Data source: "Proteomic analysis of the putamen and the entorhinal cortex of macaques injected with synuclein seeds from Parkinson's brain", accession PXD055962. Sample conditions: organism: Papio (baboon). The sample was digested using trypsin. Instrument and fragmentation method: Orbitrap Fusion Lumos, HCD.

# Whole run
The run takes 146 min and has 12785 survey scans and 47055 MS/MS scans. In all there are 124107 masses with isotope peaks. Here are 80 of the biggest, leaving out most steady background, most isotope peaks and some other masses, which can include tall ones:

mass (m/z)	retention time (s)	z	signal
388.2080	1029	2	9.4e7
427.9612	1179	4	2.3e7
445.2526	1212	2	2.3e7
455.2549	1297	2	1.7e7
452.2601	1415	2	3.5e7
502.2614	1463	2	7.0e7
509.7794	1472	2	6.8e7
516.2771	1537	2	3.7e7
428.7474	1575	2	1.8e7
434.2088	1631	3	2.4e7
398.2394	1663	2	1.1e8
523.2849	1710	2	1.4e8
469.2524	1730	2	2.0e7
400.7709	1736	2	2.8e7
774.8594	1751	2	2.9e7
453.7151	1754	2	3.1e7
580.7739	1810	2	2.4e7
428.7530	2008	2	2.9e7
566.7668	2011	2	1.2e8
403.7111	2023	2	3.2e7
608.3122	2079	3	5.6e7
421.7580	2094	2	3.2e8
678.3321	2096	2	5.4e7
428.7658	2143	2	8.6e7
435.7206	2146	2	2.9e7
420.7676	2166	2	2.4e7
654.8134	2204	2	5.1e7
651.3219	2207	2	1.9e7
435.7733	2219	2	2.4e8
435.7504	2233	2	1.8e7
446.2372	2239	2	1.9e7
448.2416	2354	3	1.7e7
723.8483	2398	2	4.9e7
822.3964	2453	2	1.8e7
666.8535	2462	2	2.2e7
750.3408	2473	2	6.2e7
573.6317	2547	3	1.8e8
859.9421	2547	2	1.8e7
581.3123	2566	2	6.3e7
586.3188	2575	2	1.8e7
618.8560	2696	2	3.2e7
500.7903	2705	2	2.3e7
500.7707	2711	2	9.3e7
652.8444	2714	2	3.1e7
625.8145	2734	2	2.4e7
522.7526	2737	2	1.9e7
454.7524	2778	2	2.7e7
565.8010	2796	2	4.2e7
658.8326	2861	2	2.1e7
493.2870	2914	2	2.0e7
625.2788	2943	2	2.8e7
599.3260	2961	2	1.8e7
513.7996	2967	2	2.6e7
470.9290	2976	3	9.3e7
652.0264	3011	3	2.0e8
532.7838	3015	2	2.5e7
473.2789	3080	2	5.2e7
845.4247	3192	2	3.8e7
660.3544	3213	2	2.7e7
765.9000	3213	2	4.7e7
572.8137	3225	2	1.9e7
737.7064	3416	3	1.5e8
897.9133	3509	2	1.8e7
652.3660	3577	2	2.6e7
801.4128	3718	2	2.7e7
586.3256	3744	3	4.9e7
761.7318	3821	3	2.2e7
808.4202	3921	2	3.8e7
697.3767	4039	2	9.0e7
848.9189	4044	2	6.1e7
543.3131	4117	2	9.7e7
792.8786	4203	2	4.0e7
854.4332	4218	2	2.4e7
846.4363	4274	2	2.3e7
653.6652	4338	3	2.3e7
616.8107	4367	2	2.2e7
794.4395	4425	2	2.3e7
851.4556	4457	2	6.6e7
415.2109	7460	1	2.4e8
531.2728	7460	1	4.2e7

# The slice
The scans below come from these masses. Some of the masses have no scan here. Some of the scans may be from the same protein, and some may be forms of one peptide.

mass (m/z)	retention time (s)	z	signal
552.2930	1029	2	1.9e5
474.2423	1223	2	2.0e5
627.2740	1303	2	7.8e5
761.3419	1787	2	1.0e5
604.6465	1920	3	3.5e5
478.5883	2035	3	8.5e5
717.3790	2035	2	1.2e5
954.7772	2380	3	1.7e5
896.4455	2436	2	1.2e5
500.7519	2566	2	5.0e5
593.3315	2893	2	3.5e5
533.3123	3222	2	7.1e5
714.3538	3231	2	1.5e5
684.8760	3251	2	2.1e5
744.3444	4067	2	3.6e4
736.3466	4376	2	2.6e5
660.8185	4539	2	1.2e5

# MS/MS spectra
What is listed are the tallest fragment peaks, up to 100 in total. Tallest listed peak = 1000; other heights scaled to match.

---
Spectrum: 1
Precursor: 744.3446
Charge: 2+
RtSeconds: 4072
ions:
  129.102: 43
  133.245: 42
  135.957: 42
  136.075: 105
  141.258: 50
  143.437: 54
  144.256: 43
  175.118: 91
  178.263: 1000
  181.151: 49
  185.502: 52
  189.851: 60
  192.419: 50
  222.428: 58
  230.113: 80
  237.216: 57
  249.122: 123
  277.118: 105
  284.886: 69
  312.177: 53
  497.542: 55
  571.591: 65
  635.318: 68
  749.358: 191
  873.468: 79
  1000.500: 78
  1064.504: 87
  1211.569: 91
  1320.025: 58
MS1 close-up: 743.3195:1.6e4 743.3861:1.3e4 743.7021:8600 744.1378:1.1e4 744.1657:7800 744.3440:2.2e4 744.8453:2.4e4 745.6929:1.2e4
Fragment annotation: y6 (749.358), a2 (249.122), b2 (277.118), y10 (1211.569), y1 (175.118), y9 (1064.504), y9-CH4SO (1000.500), y5 (635.318)
Candidate: EFFDSLNEAIM(ox)R (confidence 90%)
Protein: Amino acid transporter (SLC1A3, A0A2I3LY38, Papio anubis)

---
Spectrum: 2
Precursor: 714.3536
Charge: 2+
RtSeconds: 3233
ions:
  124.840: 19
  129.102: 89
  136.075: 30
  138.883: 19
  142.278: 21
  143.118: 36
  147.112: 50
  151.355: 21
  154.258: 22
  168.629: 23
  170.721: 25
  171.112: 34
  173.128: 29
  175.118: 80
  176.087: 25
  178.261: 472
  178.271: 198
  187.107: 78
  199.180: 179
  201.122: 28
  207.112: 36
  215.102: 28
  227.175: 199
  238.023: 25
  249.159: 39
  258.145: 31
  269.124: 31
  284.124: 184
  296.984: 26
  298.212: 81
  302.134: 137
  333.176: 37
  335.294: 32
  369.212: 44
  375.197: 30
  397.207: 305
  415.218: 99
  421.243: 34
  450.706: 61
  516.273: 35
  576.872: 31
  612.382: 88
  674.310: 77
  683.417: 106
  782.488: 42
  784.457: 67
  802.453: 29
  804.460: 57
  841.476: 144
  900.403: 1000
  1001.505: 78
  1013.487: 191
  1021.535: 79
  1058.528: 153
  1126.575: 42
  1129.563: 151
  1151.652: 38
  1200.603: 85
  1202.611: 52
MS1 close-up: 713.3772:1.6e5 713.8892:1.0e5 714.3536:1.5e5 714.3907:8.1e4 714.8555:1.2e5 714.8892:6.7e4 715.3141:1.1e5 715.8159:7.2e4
Fragment annotation: y8 (900.403), b4-H2O (397.207), int II (227.175), y9 (1013.487), b3-H2O (284.124), int II-CO (199.180), b3 (302.134), b4 (415.218), y1 (175.118), a2 (187.107), y6 (674.310), y8++ (450.706), y10 (1126.575), y3 (375.197), int SI-CO (173.128), b2 (215.102), int SI (201.122)
Candidate: DVSIIPESPDAER (confidence 99%)
Protein: Tectonin beta-propeller repeat-containing protein 1 (TECPR1, A0A8I5R0X0, Papio anubis)

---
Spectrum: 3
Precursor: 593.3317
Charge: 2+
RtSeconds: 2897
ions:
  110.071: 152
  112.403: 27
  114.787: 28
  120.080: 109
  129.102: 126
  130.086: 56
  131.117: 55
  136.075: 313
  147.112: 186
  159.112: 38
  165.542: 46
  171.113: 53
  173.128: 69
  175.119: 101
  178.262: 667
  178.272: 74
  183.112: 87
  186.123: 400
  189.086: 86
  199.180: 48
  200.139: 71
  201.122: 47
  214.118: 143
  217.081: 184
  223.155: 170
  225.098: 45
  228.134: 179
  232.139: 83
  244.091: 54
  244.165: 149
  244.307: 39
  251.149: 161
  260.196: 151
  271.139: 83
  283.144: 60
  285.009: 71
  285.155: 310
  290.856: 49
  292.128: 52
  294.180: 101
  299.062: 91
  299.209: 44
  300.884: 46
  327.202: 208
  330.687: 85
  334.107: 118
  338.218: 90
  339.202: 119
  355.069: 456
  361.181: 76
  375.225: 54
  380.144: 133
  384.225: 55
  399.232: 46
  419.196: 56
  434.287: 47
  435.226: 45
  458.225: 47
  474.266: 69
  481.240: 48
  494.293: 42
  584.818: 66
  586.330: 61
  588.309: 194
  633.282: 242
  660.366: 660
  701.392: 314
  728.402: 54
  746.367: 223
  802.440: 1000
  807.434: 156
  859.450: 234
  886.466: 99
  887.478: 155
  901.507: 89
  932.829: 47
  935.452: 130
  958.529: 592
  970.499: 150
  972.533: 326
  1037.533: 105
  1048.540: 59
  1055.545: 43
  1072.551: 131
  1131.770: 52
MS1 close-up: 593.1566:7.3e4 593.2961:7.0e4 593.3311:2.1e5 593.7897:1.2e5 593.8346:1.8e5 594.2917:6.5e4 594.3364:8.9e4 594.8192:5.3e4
Fragment annotation: y7 (802.440), y9 (958.529), y6 (701.392), b3 (285.155), y5 (588.309), b2 (228.134), y1 (175.119), y8 (901.507), y2 (232.139), int NGV (271.139), y3 (361.181), a2 (200.139), y4 (474.266), prec-NH3++ (584.818), b4 (384.225), y10-NH3 (1055.545)
Candidate: LNGVTLNLEGR (confidence 99%)
Protein: Contactin associated protein 1 (CNTNAP1, A0A096P5U7, Papio anubis)

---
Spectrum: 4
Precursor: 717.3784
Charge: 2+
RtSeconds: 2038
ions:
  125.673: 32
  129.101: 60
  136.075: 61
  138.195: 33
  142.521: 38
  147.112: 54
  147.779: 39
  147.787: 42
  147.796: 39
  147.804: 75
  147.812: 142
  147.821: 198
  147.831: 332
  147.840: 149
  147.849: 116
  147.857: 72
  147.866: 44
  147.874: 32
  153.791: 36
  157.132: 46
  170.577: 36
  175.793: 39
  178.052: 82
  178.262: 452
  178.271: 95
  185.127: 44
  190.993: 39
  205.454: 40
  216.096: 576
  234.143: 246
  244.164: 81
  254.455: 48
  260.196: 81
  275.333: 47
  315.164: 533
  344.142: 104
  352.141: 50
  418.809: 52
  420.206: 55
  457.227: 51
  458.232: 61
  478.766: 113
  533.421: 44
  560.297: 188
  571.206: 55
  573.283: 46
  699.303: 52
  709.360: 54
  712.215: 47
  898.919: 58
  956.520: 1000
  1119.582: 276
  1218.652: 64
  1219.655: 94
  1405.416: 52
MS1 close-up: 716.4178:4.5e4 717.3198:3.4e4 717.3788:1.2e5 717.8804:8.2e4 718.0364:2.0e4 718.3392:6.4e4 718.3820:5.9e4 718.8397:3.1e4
Fragment annotation: y8 (956.520), b2 (216.096), b3 (315.164), y9 (1119.582), y9++ (560.297), y8++ (478.766), y10 isotope (1219.655), y2 (244.164), y10 (1218.652), Imm-Y (136.075), y1-H2O (129.101), y1 (147.112)
Candidate: TNVYPNFRPTPK (confidence 90%)
Protein: NADH dehydrogenase [ubiquinone] 1 beta subcomplex subunit 4 (NDUFB4, A0A096NXW1, Papio anubis)

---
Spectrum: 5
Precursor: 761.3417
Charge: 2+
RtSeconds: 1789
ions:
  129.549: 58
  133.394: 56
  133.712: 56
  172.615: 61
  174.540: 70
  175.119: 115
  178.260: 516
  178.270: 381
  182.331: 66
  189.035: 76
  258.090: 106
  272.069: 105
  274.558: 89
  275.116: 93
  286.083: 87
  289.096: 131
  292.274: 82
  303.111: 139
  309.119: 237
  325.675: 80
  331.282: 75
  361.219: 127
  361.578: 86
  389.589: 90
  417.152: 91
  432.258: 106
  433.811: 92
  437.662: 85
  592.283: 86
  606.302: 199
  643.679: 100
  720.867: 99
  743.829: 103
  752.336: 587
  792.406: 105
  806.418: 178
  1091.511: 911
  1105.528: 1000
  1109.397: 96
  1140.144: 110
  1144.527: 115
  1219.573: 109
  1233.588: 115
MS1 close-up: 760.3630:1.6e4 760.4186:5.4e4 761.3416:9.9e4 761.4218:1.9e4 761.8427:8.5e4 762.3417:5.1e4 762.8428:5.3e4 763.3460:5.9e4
Fragment annotation: y10 (1105.528), prec-H2O++ (752.336), y5 (606.302), y7 (806.418), b2 (289.096), y3 (361.219), y11 (1233.588), y1 (175.119), y4 (432.258), b2-NH3 (272.069), b3 (417.152)
Candidate: QC(cam)QPSDTVC(pam)ASVR (confidence 90%)
Protein: Lymphocyte antigen 6H (LY6H, A0A2I3LZX1, Papio anubis)

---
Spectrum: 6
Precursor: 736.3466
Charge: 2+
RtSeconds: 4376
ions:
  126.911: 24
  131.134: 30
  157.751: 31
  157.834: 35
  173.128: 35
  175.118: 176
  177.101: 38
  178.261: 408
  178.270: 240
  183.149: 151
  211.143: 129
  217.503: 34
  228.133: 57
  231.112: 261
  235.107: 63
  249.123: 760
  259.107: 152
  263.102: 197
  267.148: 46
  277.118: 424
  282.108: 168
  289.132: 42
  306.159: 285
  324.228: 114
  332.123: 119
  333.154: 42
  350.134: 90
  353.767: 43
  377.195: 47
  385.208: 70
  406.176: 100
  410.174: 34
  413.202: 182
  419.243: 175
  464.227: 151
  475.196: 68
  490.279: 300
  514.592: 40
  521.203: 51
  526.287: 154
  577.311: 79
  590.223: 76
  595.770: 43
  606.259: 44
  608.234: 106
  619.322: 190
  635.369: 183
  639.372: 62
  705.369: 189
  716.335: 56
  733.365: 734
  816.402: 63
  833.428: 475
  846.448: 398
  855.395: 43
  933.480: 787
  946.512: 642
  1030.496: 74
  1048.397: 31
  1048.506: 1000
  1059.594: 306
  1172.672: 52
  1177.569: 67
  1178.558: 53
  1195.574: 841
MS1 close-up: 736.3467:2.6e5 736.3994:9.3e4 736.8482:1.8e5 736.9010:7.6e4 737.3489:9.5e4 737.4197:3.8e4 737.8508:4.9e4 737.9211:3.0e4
Compared with scan 1, the neutral mass is about 16.00 Da lighter. The peaks in common include scan 1's b2 and y1. Shifted by that mass: scan 1's y5 to 619.322, y6 to 733.365, y9 to 1048.506, y10 to 1195.574.
Fragment annotation: y9 (1048.506), y10 (1195.574), y8 (933.480), a2 (249.123), y6 (733.365), b2 (277.118), y7 (846.448), y4 (490.279), y2 (306.159), int FD (263.102), y5 (619.322), y1 (175.118), y3 (419.243), b2-H2O (259.107), int FDS-H2O (332.123), b5-H2O (608.234), b3-H2O (406.176), int FDS (350.134), y9-H2O (1030.496), y10-H2O (1177.569), int FD-CO (235.107), int LN (228.133), y6-NH3 (716.335), y10-NH3 (1178.558), b4-H2O (521.203), y2-NH3 (289.132)
Candidate: EFFDSLNEAIMR (confidence 99%)
Protein: Amino acid transporter (SLC1A3, A0A2I3LY38, Papio anubis)
Probable second peptide in the scan: DSPLLLQQISAMR (2+, m/z 736.40): y3 (377.195), b4 (413.202), y4 (464.227), b5 (526.287), y5 (577.311), b6 (639.372), y6 (705.369), y7 (833.428), y8 (946.512), y9 (1059.594), y10 (1172.672)

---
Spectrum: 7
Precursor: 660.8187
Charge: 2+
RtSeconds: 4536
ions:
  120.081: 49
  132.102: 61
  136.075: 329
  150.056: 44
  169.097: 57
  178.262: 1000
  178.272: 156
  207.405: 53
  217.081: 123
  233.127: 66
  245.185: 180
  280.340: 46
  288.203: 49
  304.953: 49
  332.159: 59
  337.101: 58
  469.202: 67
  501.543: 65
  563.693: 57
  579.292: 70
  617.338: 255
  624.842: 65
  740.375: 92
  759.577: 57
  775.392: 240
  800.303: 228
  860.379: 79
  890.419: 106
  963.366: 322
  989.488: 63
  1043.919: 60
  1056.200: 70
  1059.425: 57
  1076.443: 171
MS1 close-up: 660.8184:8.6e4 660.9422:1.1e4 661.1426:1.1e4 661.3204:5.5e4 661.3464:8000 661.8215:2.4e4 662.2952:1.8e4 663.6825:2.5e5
Fragment annotation: Imm-Y (136.075), b8 (963.366), b7 (800.303), y2 (245.185), b9 (1076.443), b2 (217.081), int PDQQ (469.202), y1 (132.102), b9-NH3 (1059.425)
Candidate: SEDPDQQYLIL (confidence 99%)
Protein: Vacuolar protein sorting-associated protein 35 (VPS35, A0A2I3N7E6, Papio anubis)

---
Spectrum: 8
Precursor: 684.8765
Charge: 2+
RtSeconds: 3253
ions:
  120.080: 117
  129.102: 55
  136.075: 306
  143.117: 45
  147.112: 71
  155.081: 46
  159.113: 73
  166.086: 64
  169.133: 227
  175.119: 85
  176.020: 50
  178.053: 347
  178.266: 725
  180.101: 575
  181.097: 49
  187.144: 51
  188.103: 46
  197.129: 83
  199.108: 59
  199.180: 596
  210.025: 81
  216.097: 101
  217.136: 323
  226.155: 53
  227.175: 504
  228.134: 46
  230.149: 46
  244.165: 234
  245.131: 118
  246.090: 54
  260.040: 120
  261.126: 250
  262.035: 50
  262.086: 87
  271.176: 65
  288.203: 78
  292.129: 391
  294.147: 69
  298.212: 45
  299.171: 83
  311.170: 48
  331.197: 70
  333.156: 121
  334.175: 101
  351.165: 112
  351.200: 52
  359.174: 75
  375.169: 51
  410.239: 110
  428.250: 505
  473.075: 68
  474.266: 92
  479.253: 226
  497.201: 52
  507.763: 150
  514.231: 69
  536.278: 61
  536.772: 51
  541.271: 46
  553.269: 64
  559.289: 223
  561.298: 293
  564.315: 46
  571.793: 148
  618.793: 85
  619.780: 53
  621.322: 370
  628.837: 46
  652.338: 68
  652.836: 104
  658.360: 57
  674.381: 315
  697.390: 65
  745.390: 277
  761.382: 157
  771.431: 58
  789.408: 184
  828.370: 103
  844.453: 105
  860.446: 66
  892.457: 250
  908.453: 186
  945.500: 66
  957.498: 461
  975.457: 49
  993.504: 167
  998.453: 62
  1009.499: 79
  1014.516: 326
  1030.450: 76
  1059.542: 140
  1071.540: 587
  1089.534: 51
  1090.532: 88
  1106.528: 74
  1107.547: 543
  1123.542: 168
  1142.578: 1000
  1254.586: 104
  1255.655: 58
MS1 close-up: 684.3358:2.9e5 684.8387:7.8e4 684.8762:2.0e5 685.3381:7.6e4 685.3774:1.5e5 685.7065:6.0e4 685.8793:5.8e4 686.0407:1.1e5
Fragment annotation: y12 (1142.578), a2 (199.180), y11 (1071.540), b2 (227.175), y9 (957.498), y10 (1014.516), y6 (674.381), y5 (561.298), y9++ (479.253), y7 (789.408), y10++ (507.763), y12++ (571.793), y4 (474.266), y1 (175.119), int LAGG (299.171), y2 (288.203), y8 (860.446), y2-NH3 (271.176), y11++ (536.278), y13 (1255.655), b3 (298.212)
Candidate: ILAGGPADLSGELR (confidence 99%)
Protein: Disks large homolog 4 (DLG4, A0A096P2M8, Papio anubis)

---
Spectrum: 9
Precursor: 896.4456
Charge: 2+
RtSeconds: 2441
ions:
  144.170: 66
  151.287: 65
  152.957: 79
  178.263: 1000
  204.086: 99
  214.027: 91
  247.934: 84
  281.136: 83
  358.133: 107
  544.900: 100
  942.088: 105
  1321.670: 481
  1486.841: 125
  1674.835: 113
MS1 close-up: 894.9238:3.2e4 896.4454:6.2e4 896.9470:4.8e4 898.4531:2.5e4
Fragment annotation: y12 (1321.670), b4 (358.133)
Candidate: AGDNIPEEQPVAPTPTR (confidence 60%)
Protein: Thioredoxin-related transmembrane protein 2 (TMX2, A0A096N8F9, Papio anubis), if the peptide is right

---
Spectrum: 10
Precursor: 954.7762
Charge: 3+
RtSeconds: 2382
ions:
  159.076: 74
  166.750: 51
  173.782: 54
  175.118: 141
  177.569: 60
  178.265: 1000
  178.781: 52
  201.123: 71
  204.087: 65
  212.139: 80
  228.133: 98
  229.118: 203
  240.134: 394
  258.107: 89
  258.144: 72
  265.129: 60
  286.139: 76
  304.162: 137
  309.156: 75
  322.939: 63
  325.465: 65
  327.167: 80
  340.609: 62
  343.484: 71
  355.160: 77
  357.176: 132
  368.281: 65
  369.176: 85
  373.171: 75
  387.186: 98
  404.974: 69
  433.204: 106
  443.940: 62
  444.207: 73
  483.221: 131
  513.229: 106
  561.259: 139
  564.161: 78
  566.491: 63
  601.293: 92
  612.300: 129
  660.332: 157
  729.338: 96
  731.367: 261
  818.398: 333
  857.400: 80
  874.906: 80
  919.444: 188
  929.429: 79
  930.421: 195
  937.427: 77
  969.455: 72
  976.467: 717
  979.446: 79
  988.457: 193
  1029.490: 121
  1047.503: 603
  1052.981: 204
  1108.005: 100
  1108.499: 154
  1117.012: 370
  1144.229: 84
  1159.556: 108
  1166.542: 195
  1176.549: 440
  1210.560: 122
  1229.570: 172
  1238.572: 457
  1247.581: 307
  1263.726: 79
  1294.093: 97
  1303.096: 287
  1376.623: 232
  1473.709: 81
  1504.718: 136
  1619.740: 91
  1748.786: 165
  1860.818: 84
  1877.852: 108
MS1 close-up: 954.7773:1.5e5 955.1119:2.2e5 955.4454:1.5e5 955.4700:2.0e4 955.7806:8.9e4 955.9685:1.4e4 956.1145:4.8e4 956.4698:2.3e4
Fragment annotation: y9 (976.467), y10 (1047.503), y23++ (1238.572), y11 (1176.549), b3-H2O (240.134), y20++ (1117.012), y7 (818.398), y12 (1247.581), y24++ (1303.096), y6 (731.367), y13 (1376.623), y19++ (1052.981), int VE (229.118), y17-NH3++ (930.421), y21++ (1166.542), y18++ (988.457), y8 (919.444), y12-H2O (1229.570), y16 (1748.786), y5 (660.332), y20-NH3++ (1108.499), y1 (175.118), y4 (561.259), y2 (304.162), y14 (1504.718), int VQE (357.176), b7-H2O (612.300), y10-H2O (1029.490), y3 (433.204), b6-H2O (513.229), y20-H2O++ (1108.005), b4 (387.186), int VQ (228.133), y24-H2O++ (1294.093), y15 (1619.740), int QE (258.107), b4-H2O (369.176), y16++ (874.906), y18-H2O++ (979.446), int EDK-H2O (355.160), int VEG (286.139), int EDK (373.171), b2 (159.076), b5 (444.207), b3 (258.144), b10-NH3 (969.455), int TV (201.123)
Candidate: GTVEGSVQEVQEDKEAEAGTSAVQEER (confidence 99%)
Protein: PHD finger protein 24 (PHF24, A0A096P197, Papio anubis)

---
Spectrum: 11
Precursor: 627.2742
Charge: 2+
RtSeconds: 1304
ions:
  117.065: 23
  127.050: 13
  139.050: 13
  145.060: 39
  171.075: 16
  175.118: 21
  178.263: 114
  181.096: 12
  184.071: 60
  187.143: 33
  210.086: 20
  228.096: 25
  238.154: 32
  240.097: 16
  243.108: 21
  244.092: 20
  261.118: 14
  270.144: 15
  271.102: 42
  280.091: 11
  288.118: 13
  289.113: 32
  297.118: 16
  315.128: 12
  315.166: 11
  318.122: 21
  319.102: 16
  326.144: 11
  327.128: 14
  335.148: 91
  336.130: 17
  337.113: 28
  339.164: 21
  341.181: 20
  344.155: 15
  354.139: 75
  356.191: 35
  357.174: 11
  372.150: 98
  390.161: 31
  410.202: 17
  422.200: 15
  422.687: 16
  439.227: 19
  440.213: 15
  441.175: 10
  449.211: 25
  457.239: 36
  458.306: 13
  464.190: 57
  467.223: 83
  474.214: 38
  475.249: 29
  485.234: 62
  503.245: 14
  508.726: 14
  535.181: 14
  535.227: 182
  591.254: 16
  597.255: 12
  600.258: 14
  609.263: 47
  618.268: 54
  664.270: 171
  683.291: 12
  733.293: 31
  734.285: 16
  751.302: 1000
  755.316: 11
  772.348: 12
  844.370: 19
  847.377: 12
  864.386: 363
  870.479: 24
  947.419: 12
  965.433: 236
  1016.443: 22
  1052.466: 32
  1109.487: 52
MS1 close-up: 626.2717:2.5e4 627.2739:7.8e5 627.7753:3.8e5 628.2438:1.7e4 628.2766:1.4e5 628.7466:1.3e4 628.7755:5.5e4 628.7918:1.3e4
Fragment annotation: y6 (751.302), y7 (864.386), y8 (965.433), y4 (535.227), y5 (664.270), b5-H2O (372.150), y2 (335.148), b6-H2O (485.234), b3-H2O (184.071), y3 (464.190), prec-H2O++ (618.268), y10 (1109.487), b4-H2O (271.102), b2 (145.060), y8-H2O++ (474.214), b4 (289.113), y9 (1052.466), y6-H2O (733.293), b5 (390.161), a6 (475.249), a2 (117.065), y1 (175.118), y2-NH3 (318.122), b6 (503.245), a4 (261.118), int SEA (288.118), b2-H2O (127.050), y8-H2O (947.419), b9-H2O (772.348)
Candidate: GSGSTISEAEC(cam)R (confidence 99%)
Protein: PHD finger protein 24 (PHF24, A0A096P197, Papio anubis)

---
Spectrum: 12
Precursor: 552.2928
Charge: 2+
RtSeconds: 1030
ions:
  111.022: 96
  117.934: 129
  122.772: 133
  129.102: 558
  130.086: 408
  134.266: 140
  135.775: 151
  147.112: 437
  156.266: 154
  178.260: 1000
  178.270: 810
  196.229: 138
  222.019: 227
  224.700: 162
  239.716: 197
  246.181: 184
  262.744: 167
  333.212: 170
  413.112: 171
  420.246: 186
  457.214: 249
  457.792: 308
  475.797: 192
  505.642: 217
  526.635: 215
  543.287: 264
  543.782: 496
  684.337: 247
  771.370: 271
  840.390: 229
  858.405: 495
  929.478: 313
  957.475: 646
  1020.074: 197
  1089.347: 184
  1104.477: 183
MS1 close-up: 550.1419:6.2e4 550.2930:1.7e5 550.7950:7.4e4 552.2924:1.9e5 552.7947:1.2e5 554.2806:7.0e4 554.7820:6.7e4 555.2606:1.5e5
Fragment annotation: b9 (957.475), y1-H2O (129.102), prec-NH3++ (543.782), b8 (858.405), y1 (147.112), y1-NH3 (130.086), y9-H2O (929.478), b7 (771.370), prec-H2O++ (543.287), b4 (457.214), b6 (684.337), b8-H2O (840.390), y4 (420.246), y2 (246.181), y3 (333.212)
Candidate: RGQDNLSSVK (confidence 99%)
Protein: Endoplasmic reticulum resident protein 29 (ERP29, A0A096NE61, Papio anubis)

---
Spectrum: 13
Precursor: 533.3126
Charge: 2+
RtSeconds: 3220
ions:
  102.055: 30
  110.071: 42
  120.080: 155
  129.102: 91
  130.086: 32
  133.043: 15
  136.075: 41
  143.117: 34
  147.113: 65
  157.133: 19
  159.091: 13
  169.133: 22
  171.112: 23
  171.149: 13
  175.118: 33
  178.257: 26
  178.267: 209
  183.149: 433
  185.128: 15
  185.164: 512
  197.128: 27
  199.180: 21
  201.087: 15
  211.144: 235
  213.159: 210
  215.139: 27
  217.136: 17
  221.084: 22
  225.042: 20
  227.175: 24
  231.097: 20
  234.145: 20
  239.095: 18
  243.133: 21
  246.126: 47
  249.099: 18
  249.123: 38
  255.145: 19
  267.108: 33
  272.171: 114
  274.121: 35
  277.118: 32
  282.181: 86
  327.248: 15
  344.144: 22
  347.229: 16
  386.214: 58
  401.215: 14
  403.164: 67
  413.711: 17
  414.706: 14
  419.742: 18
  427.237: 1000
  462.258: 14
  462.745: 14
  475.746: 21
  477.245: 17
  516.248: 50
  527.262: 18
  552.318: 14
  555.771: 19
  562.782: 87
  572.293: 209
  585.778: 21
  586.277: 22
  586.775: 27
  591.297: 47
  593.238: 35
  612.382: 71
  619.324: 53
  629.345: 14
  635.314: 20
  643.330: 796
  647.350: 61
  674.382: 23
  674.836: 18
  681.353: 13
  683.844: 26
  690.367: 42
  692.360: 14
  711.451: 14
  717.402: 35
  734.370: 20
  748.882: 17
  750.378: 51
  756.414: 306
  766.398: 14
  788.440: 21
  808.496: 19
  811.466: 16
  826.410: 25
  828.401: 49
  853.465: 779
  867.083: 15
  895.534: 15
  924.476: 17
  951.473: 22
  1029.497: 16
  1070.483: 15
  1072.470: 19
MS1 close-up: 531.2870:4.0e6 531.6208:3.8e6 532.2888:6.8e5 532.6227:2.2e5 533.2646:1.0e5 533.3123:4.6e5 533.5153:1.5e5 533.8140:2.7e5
Fragment annotation: y7++ (427.237), y5 (643.330), y7 (853.465), a2 (185.164), int PL-CO (183.149), y6 (756.414), int PL (211.144), b2 (213.159), y4 (572.293), y2 (272.171), int PLA (282.181), y3 (386.214), y1 (175.118), int VP (197.128), int VP-CO (169.133), int LA-CO (157.133), y2-NH3 (255.145), int LA (185.128), Imm-W (159.091)
Candidate: IVPLAWNPR (confidence 99%)
Protein: Contactin associated protein 1 (CNTNAP1, A0A096P5U7, Papio anubis)

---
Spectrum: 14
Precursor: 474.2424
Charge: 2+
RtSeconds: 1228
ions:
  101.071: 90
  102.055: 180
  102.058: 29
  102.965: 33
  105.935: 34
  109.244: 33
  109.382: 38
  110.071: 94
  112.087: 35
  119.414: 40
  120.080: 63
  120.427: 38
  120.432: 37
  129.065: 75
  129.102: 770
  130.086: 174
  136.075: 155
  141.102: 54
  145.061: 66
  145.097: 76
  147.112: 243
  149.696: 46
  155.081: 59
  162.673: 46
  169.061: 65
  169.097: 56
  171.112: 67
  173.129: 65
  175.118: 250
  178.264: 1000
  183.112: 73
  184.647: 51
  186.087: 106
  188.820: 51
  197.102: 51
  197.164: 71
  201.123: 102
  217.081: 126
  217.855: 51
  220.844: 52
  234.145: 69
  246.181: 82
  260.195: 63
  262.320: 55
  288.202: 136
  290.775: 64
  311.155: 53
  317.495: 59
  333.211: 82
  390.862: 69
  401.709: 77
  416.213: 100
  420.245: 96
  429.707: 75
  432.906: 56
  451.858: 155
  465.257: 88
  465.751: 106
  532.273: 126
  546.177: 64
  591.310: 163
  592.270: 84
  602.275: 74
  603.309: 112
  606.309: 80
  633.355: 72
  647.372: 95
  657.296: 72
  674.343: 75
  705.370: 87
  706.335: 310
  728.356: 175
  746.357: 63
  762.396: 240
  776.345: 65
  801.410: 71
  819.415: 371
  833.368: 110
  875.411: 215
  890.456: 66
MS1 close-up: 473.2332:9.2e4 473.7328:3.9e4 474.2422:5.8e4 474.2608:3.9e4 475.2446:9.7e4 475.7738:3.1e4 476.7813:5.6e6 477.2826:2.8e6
Relative to scan 12, this peptide measures about 156.10 Da lighter. Shared peaks include scan 12's y1, y2, y3 and y4.
Fragment annotation: y1-H2O (129.102), y1 (147.112), y7 (762.396), y1-NH3 (130.086), b2 (186.087), y4 (420.245), y6 (647.372), Imm-Q (101.071), y3 (333.211), y2 (246.181), y8 (890.456), b2-NH3 (169.061)
Candidate: GQDNLSSVK (confidence 90%)
Protein: Endoplasmic reticulum resident protein 29 (ERP29, A0A096NE61, Papio anubis)

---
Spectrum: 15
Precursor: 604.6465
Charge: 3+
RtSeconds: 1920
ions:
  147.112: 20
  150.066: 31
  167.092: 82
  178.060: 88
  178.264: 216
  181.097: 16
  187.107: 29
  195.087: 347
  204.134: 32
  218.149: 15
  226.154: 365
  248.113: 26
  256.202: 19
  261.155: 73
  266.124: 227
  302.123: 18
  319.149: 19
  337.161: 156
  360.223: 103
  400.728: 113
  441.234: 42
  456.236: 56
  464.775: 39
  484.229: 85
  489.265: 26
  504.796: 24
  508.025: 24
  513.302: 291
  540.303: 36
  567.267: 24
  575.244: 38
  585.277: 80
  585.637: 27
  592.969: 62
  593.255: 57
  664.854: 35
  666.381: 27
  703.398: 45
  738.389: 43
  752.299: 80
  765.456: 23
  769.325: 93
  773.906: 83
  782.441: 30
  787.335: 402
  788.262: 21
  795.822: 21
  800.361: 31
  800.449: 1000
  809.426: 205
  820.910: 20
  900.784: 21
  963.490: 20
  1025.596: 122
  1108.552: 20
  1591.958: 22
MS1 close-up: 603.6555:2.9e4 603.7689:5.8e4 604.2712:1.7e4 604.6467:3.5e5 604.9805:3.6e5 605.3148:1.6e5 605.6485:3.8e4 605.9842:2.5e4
Fragment annotation: y8 (800.449), b8 (787.335), int PK (226.154), b2 (195.087), y10++ (513.302), b3 (266.124), y16++ (809.426), b4 (337.161), y10 (1025.596), y8++ (400.728), y4 (360.223), b8-H2O (769.325), b5 (484.229), y15++ (773.906), a2 (167.092), b6 (585.277), y3 (261.155), a5 (456.236), y7 (703.398), y14++ (738.389), int PTIE (441.234), y9++ (464.775), int PTIEV (540.303), y13++ (664.854), y2 (204.134), y8-H2O (782.441), y2-NH3 (187.107), y17+++ (585.637), int PKPTIE (666.381), b3-H2O (248.113), y5 (489.265), b6-H2O (567.267), y1 (147.112), b4-H2O (319.149)
Candidate: GHAAFTSDPKPTIEVGGK (confidence 99%)
Protein: Glutathione reductase (GSR, A0A096MT94, Papio anubis)

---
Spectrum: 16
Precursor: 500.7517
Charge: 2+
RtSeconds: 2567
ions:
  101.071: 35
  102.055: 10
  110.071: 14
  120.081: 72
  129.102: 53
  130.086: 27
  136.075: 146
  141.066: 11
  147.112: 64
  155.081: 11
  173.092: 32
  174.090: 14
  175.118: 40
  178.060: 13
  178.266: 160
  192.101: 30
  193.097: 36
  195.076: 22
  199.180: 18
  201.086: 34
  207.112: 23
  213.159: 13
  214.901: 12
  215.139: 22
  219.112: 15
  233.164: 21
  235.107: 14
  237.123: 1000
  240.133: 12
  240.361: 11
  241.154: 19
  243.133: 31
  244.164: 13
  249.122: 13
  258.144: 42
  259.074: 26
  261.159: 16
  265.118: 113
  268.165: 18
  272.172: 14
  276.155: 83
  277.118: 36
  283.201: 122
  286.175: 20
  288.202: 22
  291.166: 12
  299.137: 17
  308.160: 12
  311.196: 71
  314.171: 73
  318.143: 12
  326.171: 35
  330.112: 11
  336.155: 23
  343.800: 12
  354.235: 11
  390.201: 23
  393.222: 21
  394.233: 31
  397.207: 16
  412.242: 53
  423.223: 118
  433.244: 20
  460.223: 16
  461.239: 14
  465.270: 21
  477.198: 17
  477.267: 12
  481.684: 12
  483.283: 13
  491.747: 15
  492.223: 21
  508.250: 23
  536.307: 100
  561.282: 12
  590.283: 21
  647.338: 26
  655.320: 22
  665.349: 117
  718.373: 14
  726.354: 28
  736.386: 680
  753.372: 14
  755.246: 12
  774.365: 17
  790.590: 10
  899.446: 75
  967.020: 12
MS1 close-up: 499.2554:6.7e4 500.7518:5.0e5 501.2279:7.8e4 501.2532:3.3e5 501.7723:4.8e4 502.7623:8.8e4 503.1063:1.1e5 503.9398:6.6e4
Fragment annotation: a2 (237.123), y6 (736.386), Imm-Y (136.075), y3 (423.223), y5 (665.349), b2 (265.118), y4 (536.307), y2 (276.155), y7 (899.446), int AEI (314.171), Imm-F (120.081), y1 (147.112), y1-H2O (129.102), y2-H2O (258.144), int FE (277.118), int AE (201.086), int AE-CO (173.092), int EI (243.133), y1-NH3 (130.086), y5-H2O (647.338), b3 (336.155), int EIF (390.201), int YA-CO (207.112), int EI-CO (215.139), int IF-CO (233.164), int IF (261.159), prec-H2O++ (491.747), int AEIF (461.239), int YA (235.107), y6-H2O (718.373), int FE-CO (249.122), b3-H2O (318.143), a3 (308.160), Imm-E (102.055)
Candidate: TYAEIFEK (confidence 99%)
Protein: NADH dehydrogenase [ubiquinone] 1 subunit C2 (NDUFC2, A0A096MW31, Papio anubis)

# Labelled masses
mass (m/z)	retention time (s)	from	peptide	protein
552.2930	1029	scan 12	RGQDNLSSVK	ERP29
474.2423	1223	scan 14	GQDNLSSVK	ERP29
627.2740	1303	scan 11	GSGSTISEAEC(cam)R	PHF24
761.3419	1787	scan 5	QC(cam)QPSDTVC(pam)ASVR	LY6H
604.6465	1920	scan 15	GHAAFTSDPKPTIEVGGK	GSR
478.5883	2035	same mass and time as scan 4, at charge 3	TNVYPNFRPTPK	NDUFB4
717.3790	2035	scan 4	TNVYPNFRPTPK	NDUFB4
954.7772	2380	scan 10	GTVEGSVQEVQEDKEAEAGTSAVQEER	PHF24
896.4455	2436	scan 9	AGDNIPEEQPVAPTPTR (uncertain)	TMX2, if the peptide is right
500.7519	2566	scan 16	TYAEIFEK	NDUFC2
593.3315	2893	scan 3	LNGVTLNLEGR	CNTNAP1
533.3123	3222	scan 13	IVPLAWNPR	CNTNAP1
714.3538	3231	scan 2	DVSIIPESPDAER	TECPR1
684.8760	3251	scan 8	ILAGGPADLSGELR	DLG4
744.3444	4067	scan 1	EFFDSLNEAIM(ox)R	SLC1A3
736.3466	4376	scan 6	EFFDSLNEAIMR	SLC1A3
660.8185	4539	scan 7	SEDPDQQYLIL	VPS35

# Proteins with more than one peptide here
- Scans 3 and 13: 2 peptides of Contactin associated protein 1 (CNTNAP1, A0A096P5U7, Papio anubis). These scans cover residues 148-156 and 936-946 of its 1380 residues.
- Scans 10 and 11: 2 peptides of PHD finger protein 24 (PHF24, A0A096P197, Papio anubis). These scans cover residues 100-126 and 360-371 of its 454 residues.
- Scans 12 and 14: 2 peptides of Endoplasmic reticulum resident protein 29 (ERP29, A0A096NE61, Papio anubis). These scans cover residues 183-192 of its 261 residues.